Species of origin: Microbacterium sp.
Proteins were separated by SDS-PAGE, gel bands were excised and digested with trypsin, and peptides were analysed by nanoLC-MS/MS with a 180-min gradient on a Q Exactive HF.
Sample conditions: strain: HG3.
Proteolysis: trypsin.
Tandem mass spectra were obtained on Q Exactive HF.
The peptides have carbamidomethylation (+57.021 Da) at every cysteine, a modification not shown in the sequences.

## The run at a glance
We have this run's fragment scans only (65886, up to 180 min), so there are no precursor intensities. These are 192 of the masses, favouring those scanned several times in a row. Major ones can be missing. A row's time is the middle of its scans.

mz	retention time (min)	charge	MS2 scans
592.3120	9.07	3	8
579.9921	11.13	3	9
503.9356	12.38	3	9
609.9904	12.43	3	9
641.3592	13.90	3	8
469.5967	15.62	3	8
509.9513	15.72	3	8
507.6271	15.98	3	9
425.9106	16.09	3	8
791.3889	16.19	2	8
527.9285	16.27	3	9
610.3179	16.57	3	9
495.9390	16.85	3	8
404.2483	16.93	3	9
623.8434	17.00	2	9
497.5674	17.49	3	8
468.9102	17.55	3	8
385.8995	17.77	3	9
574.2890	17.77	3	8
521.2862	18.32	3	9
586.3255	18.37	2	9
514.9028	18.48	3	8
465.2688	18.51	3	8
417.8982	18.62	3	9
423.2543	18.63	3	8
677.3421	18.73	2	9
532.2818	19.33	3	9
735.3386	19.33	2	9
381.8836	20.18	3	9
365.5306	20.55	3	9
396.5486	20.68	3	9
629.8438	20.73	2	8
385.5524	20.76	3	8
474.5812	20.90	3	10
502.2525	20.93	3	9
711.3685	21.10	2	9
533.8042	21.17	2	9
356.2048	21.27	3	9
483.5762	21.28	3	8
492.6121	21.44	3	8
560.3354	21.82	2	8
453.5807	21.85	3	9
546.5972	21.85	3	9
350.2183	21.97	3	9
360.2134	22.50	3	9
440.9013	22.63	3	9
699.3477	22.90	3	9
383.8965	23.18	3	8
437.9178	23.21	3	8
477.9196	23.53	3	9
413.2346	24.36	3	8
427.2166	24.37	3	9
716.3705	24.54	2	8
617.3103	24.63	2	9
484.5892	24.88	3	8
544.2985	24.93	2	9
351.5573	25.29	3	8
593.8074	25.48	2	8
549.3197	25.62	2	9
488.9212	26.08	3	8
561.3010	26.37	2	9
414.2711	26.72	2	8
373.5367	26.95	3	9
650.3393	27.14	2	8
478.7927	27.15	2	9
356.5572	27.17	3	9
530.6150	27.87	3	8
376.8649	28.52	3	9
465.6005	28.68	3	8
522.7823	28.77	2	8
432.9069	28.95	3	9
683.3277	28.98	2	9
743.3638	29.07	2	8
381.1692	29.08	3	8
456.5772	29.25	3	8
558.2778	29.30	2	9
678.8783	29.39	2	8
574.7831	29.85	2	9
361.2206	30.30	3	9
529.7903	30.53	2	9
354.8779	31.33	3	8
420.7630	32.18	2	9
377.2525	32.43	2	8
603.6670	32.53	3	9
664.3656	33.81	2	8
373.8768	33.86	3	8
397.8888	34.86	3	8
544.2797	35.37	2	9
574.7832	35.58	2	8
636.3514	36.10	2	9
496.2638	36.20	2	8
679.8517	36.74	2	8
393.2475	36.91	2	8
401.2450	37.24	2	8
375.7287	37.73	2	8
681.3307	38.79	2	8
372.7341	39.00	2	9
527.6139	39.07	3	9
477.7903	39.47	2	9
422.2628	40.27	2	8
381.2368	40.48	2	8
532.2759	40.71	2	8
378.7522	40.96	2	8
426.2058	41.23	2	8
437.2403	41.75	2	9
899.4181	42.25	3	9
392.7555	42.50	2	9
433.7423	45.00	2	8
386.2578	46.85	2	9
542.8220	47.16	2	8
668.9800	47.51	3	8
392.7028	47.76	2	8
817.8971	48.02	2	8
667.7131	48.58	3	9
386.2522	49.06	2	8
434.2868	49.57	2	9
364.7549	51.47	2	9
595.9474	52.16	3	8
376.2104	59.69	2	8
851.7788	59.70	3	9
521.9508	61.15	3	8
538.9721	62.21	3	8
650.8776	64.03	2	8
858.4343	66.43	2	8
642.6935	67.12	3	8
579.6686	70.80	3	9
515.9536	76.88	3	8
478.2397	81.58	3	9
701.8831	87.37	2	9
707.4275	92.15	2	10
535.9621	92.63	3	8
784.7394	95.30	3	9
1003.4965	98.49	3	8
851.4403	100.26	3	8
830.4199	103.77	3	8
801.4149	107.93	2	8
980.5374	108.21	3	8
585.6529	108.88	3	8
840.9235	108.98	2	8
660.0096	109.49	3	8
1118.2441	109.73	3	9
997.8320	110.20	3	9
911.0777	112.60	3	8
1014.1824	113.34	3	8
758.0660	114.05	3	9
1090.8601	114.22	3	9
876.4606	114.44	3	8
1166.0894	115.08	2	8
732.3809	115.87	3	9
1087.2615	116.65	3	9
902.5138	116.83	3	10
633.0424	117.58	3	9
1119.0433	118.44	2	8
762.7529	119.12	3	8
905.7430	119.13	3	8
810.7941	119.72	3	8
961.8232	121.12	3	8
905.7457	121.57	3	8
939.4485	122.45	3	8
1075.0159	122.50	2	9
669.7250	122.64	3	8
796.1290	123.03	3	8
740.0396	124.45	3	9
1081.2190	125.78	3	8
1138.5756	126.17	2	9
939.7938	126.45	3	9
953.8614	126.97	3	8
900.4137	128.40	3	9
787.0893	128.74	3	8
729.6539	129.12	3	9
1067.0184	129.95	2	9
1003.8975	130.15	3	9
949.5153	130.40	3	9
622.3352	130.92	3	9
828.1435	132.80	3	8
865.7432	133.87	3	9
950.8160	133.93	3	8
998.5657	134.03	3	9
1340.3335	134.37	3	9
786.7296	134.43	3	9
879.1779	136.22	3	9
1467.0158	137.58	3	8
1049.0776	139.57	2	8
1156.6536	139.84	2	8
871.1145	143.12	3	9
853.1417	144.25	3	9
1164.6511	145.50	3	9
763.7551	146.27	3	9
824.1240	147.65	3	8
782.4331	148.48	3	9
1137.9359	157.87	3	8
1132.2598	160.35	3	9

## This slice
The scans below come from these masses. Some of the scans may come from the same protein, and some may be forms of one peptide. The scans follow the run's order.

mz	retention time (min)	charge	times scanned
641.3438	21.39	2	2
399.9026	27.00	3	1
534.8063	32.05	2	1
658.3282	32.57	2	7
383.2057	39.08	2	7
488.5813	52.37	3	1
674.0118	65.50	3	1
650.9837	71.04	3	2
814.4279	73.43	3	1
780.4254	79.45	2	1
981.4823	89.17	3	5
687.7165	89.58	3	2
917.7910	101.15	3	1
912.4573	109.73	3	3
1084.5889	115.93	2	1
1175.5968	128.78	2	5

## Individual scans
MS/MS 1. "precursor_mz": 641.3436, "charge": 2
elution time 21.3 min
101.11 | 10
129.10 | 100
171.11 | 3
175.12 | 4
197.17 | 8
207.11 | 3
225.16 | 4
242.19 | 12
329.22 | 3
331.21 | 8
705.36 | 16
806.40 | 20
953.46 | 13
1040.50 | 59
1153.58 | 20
Rank 1: KLSFTGSTEVGR
P(correct): 99%
Fragment ions:
101.11 → a(1)
175.12 → y(1)
225.16 → b(2)-NH3
242.19 → b(2)
329.22 → b(3)
331.21 → y(3)
705.36 → y(7)
806.40 → y(8)
953.46 → y(9)
1040.50 → y(10)
1153.58 → y(11)

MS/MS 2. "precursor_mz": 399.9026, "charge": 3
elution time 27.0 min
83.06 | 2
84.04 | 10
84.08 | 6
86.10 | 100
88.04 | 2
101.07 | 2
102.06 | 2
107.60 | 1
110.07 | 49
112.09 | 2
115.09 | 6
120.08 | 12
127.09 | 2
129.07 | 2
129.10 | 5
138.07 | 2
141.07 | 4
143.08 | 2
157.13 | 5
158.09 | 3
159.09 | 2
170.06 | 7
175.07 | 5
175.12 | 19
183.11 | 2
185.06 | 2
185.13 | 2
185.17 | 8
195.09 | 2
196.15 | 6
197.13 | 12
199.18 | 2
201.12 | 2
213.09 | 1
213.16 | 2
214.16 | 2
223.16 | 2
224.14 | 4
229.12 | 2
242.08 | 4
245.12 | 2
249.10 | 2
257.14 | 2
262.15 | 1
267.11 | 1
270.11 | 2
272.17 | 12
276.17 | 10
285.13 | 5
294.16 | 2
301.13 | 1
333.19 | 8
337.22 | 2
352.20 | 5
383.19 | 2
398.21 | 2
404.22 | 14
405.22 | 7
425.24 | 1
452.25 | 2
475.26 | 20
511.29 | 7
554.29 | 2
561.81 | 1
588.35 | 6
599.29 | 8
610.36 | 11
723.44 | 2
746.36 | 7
Rank 1: KGPDLVIAAASR
P(correct): 99%
Fragment ions:
84.08 → immonium K-NH3
86.10 → immonium L/I
88.04 → immonium D
112.09 → immonium R-NH3
115.09 → AA-CO internal
143.08 → AA internal
157.13 → IA-CO internal
158.09 → y(1)-NH3
175.12 → y(1)
185.13 → IA internal
185.17 → LV-CO internal
201.12 → DL-CO internal
213.09 → PD internal
213.16 → LV internal
229.12 → DL internal
245.12 → y(2)-NH3
262.15 → y(2)
270.11 → GPD internal
333.19 → y(3)
383.19 → GPDL internal
398.21 → b(4)
404.22 → y(4)
425.24 → PDLV internal
475.26 → y(5)
511.29 → b(5)
588.35 → y(6)
610.36 → b(6)
723.44 → b(7)

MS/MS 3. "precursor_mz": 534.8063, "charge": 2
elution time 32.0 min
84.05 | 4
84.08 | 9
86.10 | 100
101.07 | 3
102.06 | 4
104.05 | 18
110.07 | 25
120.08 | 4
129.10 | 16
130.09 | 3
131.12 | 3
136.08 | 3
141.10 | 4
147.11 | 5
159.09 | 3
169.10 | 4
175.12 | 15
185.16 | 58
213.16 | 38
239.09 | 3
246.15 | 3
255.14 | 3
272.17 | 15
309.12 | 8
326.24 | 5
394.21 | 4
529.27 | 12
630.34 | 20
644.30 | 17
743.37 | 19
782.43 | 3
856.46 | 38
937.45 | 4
Rank 1: VILVDQEPR
P(correct): 99%
Fragment ions:
84.05 → immonium E-H2O
86.10 → immonium L/I
101.07 → immonium Q
102.06 → immonium E
175.12 → y(1)
185.16 → a(2)
213.16 → b(2)
255.14 → y(2)-NH3
272.17 → y(2)
326.24 → b(3)
529.27 → y(4)
644.30 → y(5)
743.37 → y(6)
856.46 → y(7)

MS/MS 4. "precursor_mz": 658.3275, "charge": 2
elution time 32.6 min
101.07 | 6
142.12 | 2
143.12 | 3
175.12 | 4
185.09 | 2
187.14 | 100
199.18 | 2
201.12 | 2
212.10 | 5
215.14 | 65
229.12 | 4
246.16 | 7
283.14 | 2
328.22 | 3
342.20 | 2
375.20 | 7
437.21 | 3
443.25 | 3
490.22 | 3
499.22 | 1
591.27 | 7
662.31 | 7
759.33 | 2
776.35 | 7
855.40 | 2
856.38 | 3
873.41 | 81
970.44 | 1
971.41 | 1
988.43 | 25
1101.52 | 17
Rank 1: TLIDPNATDEAR
P(correct): 99%
Fragment ions:
175.12 → y(1)
187.14 → a(2)
201.12 → ID-CO internal
212.10 → PN internal
215.14 → b(2)
229.12 → ID internal
246.16 → y(2)
283.14 → PNA internal
328.22 → b(3)
342.20 → LID internal
375.20 → y(3)
437.21 → y(8) 2+
443.25 → b(4)
490.22 → y(4)
591.27 → y(5)
662.31 → y(6)
759.33 → y(7)-NH3
776.35 → y(7)
855.40 → y(8)-H2O
856.38 → y(8)-NH3
873.41 → y(8)
971.41 → y(9)-NH3
988.43 → y(9)
1101.52 → y(10)

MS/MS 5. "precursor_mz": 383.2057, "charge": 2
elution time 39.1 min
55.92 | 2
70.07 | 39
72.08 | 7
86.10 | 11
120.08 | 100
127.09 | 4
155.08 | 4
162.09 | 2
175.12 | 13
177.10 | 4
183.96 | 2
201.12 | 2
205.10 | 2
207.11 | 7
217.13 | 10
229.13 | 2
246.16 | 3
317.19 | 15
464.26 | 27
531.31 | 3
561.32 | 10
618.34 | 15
Rank 1: FGPFAAR
P(correct): 99%
Fragment ions:
70.07 → immonium P
120.08 → immonium F
127.09 → GP-CO internal
155.08 → GP internal
175.12 → y(1)
177.10 → a(2)
205.10 → b(2)
229.13 → y(2)-NH3
246.16 → y(2)
317.19 → y(3)
464.26 → y(4)
561.32 → y(5)
618.34 → y(6)

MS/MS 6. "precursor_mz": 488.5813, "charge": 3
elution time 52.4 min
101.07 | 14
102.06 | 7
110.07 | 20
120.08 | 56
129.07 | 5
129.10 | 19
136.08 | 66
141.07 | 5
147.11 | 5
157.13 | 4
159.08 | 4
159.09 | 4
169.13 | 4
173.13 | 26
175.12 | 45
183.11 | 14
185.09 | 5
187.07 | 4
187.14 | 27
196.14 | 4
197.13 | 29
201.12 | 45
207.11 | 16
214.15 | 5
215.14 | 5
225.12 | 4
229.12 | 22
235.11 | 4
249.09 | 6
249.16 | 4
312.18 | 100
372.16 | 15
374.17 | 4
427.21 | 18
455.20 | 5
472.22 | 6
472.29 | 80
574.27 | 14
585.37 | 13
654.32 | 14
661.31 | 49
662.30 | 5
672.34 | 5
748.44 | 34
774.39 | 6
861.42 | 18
Rank 1: QLM[Oxidation]TLSLSFDHR
P(correct): 99%
Fragment ions:
101.07 → a(1)
110.07 → immonium H
120.08 → immonium F
173.13 → LS-CO internal
175.12 → y(1)
183.11 → LS-H2O internal
187.14 → TL-CO internal
197.13 → TL-H2O internal
201.12 → LS internal
207.11 → SF-CO internal
214.15 → a(2)
215.14 → TL internal
225.12 → b(2)-NH3
235.11 → SF internal
249.09 → M[Oxidation]T internal
312.18 → y(2)
372.16 → b(3)-NH3
427.21 → y(3)
472.22 → b(4)-H2O
574.27 → y(4)
661.31 → y(5)
672.34 → b(6)-H2O
774.39 → y(6)
861.42 → y(7)

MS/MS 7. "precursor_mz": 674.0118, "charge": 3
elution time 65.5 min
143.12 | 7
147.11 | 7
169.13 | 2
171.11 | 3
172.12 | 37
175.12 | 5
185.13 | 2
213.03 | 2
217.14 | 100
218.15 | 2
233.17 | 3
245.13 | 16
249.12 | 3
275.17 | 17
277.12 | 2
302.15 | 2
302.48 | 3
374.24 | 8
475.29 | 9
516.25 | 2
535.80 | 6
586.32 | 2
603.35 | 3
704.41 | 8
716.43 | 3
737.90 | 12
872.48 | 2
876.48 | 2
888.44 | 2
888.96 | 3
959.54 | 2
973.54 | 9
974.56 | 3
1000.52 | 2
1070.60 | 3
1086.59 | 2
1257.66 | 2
Rank 1: MLGEDPRFDATALQTVGAK
P(correct): 99%
Fragment ions:
143.12 → LG-CO internal
147.11 → y(1)
171.11 → LG internal
185.13 → AL internal
217.14 → a(2)
218.15 → y(2)
245.13 → b(2)
275.17 → y(3)
302.15 → b(3)
374.24 → y(4)
475.29 → y(5)
586.32 → y(6)-NH3
603.35 → y(6)
716.43 → y(7)
737.90 → y(14) 2+
888.44 → y(17) 2+
959.54 → y(10)

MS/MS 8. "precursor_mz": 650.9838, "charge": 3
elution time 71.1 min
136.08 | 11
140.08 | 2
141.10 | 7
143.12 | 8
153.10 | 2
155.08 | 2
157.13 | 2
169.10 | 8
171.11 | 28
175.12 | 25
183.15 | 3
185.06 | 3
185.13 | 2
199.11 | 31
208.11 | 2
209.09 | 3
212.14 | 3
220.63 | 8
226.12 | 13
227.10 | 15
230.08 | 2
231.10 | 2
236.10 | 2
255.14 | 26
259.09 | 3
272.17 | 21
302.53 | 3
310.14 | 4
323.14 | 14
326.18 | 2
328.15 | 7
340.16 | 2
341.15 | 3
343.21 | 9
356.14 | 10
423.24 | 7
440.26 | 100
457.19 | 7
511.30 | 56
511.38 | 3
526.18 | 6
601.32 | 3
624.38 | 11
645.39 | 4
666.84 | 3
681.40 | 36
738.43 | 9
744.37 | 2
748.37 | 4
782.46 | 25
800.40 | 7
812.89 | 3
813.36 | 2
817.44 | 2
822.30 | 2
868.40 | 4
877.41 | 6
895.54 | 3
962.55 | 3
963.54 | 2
Rank 1: no reliable match

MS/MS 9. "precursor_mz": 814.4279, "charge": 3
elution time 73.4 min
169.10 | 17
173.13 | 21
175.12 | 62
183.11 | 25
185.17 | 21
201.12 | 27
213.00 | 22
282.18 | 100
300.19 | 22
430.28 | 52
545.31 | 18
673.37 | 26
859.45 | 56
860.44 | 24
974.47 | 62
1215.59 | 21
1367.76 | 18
Rank 1: VTVLLAADRNGDAAVDWQDAAIR picked at isotope +1
P(correct): 85%
Other possibilities: VTVLLAADRN[Deamidated]GDAAVDWQDAAIR 5%
Fragment ions (top candidate):
173.13 → a(2)
175.12 → y(1)
183.11 → b(2)-H2O
201.12 → b(2)
282.18 → b(3)-H2O
300.19 → b(3)
430.28 → y(4)
545.31 → y(5)
673.37 → y(6)
859.45 → y(7)
974.47 → y(8)
1215.59 → y(11)

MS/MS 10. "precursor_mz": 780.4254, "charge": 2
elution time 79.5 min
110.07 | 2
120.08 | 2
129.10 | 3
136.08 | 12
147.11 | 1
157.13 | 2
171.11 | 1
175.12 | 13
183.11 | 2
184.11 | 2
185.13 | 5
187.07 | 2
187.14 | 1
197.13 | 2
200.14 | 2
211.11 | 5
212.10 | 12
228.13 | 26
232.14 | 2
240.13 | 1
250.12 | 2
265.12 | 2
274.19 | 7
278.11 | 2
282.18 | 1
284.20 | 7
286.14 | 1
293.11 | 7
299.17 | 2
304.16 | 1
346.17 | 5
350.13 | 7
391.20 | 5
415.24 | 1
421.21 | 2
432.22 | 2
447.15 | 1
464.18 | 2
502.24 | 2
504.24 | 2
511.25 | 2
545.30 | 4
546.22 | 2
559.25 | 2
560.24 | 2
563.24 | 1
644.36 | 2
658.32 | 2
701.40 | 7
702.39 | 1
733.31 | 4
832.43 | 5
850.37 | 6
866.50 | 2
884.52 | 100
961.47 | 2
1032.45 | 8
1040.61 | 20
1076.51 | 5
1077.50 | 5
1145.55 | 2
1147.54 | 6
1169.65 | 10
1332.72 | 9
Rank 1: LNYEGVPTGLLEVR
P(correct): 90%
Fragment ions:
136.08 → immonium Y
171.11 → GL internal
175.12 → y(1)
187.07 → EG internal
197.13 → VP internal
200.14 → a(2)
211.11 → b(2)-NH3
228.13 → b(2)
250.12 → NY-CO internal
265.12 → YE-CO internal
274.19 → y(2)
278.11 → NY internal
284.20 → GLL internal
293.11 → YE internal
350.13 → YEG internal
391.20 → b(3)
464.18 → NYEG internal
559.25 → b(5)-H2O
560.24 → b(5)-NH3
658.32 → b(6)-H2O
866.50 → y(8)-H2O
884.52 → y(8)
1040.61 → y(10)
1169.65 → y(11)
1332.72 → y(12)

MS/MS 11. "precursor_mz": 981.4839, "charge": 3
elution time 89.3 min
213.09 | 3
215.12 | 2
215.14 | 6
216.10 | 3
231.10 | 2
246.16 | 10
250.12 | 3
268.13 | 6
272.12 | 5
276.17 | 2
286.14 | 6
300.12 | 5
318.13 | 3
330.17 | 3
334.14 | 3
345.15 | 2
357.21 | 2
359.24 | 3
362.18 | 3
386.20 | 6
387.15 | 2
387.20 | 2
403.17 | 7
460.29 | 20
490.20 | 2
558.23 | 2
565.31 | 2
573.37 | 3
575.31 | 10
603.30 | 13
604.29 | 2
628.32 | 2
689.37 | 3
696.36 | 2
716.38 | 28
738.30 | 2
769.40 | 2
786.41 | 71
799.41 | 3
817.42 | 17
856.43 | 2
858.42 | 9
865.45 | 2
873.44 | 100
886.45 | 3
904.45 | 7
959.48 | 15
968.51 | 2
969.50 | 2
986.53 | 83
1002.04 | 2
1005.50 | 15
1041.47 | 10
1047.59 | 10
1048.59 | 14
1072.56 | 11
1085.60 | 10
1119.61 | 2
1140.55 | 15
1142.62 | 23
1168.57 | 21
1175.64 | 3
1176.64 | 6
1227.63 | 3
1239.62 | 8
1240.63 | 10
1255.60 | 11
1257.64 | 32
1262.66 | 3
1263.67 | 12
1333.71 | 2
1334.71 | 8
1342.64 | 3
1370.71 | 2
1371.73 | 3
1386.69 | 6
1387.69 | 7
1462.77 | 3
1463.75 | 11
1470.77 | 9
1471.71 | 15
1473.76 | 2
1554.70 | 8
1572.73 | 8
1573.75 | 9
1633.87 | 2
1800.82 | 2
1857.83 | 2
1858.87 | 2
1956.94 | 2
Rank 1: RMDSLLTSTYSSETLDGVLSPNDTLAR
P(correct): 50%
Other possibilities: RMDSILTSTYSSETLDGVLSPNDTLAR 50%
Fragment ions (top candidate):
213.09 → ET-H2O internal
215.14 → LT internal
231.10 → ET internal
246.16 → y(2)
272.12 → DGV internal
286.14 → LDG internal
300.12 → SET-H2O internal
318.13 → SET internal
330.17 → TLD internal
357.21 → GVLS internal
359.24 → y(3)
403.17 → b(3)
460.29 → y(4)
490.20 → b(4)
575.31 → y(5)
603.30 → b(5)
689.37 → y(6)
716.38 → b(6)
769.40 → y(7)-NH3
786.41 → y(7)
799.41 → b(7)-H2O
817.42 → b(7)
856.43 → y(8)-NH3
873.44 → y(8)
886.45 → b(8)-H2O
904.45 → b(8)
968.51 → y(9)-H2O
969.50 → y(9)-NH3
986.53 → y(9)
1005.50 → b(9)
1085.60 → y(10)
1142.62 → y(11)
1168.57 → b(10)
1239.62 → y(12)-H2O
1240.63 → y(12)-NH3
1255.60 → b(11)
1257.64 → y(12)
1342.64 → b(12)
1370.71 → y(13)
1554.70 → b(14)-H2O
1572.73 → b(14)
1800.82 → b(16)
1857.83 → b(17)
1956.94 → b(18)

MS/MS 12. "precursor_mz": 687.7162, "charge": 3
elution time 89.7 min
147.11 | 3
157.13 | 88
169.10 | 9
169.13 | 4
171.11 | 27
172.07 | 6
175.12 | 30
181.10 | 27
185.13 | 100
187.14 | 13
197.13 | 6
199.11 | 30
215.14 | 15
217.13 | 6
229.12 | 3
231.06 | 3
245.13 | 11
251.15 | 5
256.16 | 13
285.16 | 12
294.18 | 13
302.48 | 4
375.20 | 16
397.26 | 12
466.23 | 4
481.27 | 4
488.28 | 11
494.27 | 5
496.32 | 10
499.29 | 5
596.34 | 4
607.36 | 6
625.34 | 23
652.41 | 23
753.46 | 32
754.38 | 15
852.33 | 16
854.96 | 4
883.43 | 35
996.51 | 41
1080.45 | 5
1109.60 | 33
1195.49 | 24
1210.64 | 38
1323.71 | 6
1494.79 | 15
Rank 1: ALAPTLGNLTLLEEHLAER
P(correct): 99%
Fragment ions:
157.13 → a(2)
169.10 → AP internal
171.11 → LG internal
172.07 → GN internal
175.12 → y(1)
181.10 → PT-H2O internal
185.13 → b(2)
187.14 → TL-CO internal
197.13 → TL-H2O internal
199.11 → PT internal
215.14 → TL internal
251.15 → HL internal
256.16 → b(3)
285.16 → LGN internal
375.20 → y(3)
488.28 → y(4)
625.34 → y(5)
754.38 → y(6)
854.96 → y(15) 2+
883.43 → y(7)
996.51 → y(8)
1109.60 → y(9)
1210.64 → y(10)
1323.71 → y(11)
1494.79 → y(13)

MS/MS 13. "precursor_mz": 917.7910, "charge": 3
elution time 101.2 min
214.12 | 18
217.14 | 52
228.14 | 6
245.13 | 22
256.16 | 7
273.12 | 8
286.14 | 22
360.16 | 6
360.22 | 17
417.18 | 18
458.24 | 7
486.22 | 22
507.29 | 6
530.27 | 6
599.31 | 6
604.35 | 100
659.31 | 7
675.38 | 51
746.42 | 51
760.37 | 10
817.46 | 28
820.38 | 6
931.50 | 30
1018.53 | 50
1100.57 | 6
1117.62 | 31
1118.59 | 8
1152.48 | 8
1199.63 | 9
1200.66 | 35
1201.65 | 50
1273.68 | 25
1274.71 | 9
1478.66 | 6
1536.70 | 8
Rank 1: MIDGLETGMM[Oxidation]GLNVGVVSNAAAPFGGVK
P(correct): 50%
Other possibilities: MIDGLETGM[Oxidation]MGLNVGVVSNAAAPFGGVK 50%
Fragment ions (top candidate):
214.12 → NV internal
217.14 → a(2)
228.14 → LN internal
245.13 → b(2)
256.16 → VGV internal
273.12 → SNA internal
286.14 → IDG internal
360.16 → b(3)
360.22 → y(4)
417.18 → b(4)
458.24 → PFGGV internal
507.29 → y(5)
530.27 → b(5)
604.35 → y(6)
659.31 → b(6)
675.38 → y(7)
746.42 → y(8)
760.37 → b(7)
817.46 → y(9)
931.50 → y(10)
1018.53 → y(11)
1100.57 → y(12)-NH3
1117.62 → y(12)
1152.48 → b(11)
1199.63 → y(13)-NH3
1273.68 → y(14)
1478.66 → b(14)

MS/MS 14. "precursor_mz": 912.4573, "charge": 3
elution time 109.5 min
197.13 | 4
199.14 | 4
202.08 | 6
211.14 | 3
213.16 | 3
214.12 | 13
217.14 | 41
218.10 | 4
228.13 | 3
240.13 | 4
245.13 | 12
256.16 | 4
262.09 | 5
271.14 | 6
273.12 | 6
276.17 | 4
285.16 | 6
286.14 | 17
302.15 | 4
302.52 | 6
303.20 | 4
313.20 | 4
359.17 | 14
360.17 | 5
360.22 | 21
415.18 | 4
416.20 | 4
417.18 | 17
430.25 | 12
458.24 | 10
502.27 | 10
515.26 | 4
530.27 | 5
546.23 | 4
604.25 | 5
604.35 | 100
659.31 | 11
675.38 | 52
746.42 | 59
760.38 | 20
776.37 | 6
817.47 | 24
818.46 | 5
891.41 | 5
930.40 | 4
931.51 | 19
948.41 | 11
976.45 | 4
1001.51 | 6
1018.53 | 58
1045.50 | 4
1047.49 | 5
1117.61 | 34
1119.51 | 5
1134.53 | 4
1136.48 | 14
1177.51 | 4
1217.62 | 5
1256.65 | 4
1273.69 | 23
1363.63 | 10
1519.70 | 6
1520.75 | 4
Rank 1: MIDGLETGMMGLNVGVVSNAAAPFGGVK
P(correct): 99%
Fragment ions:
199.14 → VV internal
202.08 → SN internal
214.12 → NV internal
217.14 → a(2)
228.13 → LN internal
240.13 → AAP internal
245.13 → b(2)
256.16 → VGV internal
271.14 → NVG internal
273.12 → SNA internal
285.16 → GLN internal
286.14 → IDG internal
302.15 → MGL internal
303.20 → y(3)
359.17 → PFGG internal
360.17 → b(3)
360.22 → y(4)
415.18 → DGLE internal
416.20 → MGLN internal
417.18 → b(4)
458.24 → PFGGV internal
502.27 → a(5)
530.27 → b(5)
604.35 → y(6)
659.31 → b(6)
675.38 → y(7)
746.42 → y(8)
930.40 → b(9)-H2O
931.51 → y(10)
948.41 → b(9)
1001.51 → y(11)-NH3
1018.53 → y(11)
1117.61 → y(12)
1136.48 → b(11)
1256.65 → y(14)-NH3
1273.69 → y(14)
1363.63 → b(13)
1519.70 → b(15)

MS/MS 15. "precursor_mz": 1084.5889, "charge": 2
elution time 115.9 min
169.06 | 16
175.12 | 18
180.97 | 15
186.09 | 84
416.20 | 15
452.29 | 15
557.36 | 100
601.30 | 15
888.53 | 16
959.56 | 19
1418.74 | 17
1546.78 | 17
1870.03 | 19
Rank 1: GQIPLLQDCLAAMSIPVLTK
P(correct): 90%
Fragment ions:
169.06 → b(2)-NH3
186.09 → b(2)
452.29 → QIPL internal
557.36 → y(5)
888.53 → y(8)
959.56 → y(9)
1418.74 → y(13)
1546.78 → y(14)
1870.03 → y(17)

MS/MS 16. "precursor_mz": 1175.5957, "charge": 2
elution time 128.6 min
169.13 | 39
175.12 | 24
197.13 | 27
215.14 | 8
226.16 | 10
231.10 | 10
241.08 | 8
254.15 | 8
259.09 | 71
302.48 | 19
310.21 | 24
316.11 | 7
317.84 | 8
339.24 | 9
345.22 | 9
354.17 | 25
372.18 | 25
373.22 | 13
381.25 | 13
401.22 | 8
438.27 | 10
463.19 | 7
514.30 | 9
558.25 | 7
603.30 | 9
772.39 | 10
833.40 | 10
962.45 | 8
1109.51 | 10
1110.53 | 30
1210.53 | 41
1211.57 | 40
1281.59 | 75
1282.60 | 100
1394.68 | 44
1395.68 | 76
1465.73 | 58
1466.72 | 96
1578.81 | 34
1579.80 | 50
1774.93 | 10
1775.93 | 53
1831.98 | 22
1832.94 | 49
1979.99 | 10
Rank 1: EEIFGPVLAIATFETEEEAVR
P(correct): 99%
Fragment ions:
175.12 → y(1)
231.10 → a(2)
241.08 → b(2)-H2O
254.15 → GPV internal
259.09 → b(2)
310.21 → PVL internal
345.22 → y(3)
354.17 → b(3)-H2O
372.18 → b(3)
381.25 → PVLA internal
401.22 → FGPV internal
558.25 → b(5)-H2O
603.30 → y(5)
772.39 → b(7)
833.40 → y(7)
962.45 → y(8)
1109.51 → y(9)
1281.59 → y(11)
1282.60 → y(11) iso1
1394.68 → y(12)
1465.73 → y(13)
1578.81 → y(14)
1579.80 → y(14) iso1
1774.93 → y(16)

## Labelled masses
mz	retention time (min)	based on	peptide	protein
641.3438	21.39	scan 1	KLSFTGSTEVGR	NAD-dependent succinate-semialdehyde dehydrogenase (A0ACD4B3R4)
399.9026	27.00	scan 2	KGPDLVIAAASR	-
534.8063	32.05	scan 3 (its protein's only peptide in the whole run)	VILVDQEPR	FAD-binding dehydrogenase (A0ACD4B1E7) (rests on one peptide)
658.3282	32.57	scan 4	TLIDPNATDEAR	-
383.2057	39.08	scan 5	FGPFAAR	SAM-dependent methyltransferase (A0AAD3X1M5)
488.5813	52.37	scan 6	QLM[Oxidation]TLSLSFDHR	-
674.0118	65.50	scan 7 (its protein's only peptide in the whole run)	MLGEDPRFDATALQTVGAK	O-methyltransferase (A0A4Y4B5N3) (rests on one peptide)
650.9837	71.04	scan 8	not assigned	-
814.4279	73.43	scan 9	VTVLLAADRNGDAAVDWQDAAIR picked at isotope +1	-
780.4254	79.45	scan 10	LNYEGVPTGLLEVR	-
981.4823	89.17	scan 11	RMDSLLTSTYSSETLDGVLSPNDTLAR (I or L uncertain)	-
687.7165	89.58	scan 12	ALAPTLGNLTLLEEHLAER	-
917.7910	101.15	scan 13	MIDGLETGMM[Oxidation]GLNVGVVSNAAAPFGGVK (site uncertain)	NAD-dependent succinate-semialdehyde dehydrogenase (A0ACD4B3R4)
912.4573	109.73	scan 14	MIDGLETGMMGLNVGVVSNAAAPFGGVK	NAD-dependent succinate-semialdehyde dehydrogenase (A0ACD4B3R4)
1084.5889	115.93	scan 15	GQIPLLQDCLAAMSIPVLTK	-
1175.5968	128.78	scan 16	EEIFGPVLAIATFETEEEAVR	NAD-dependent succinate-semialdehyde dehydrogenase (A0ACD4B3R4)

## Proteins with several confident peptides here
- Scans 1, 13, 14 and 16: 3 peptides of NAD-dependent succinate-semialdehyde dehydrogenase (NMQ05_14295, A0ACD4B3R4, Microbacterium maritypicum). These scans cover residues 233-244, 390-410 and 434-461 of its 488 residues.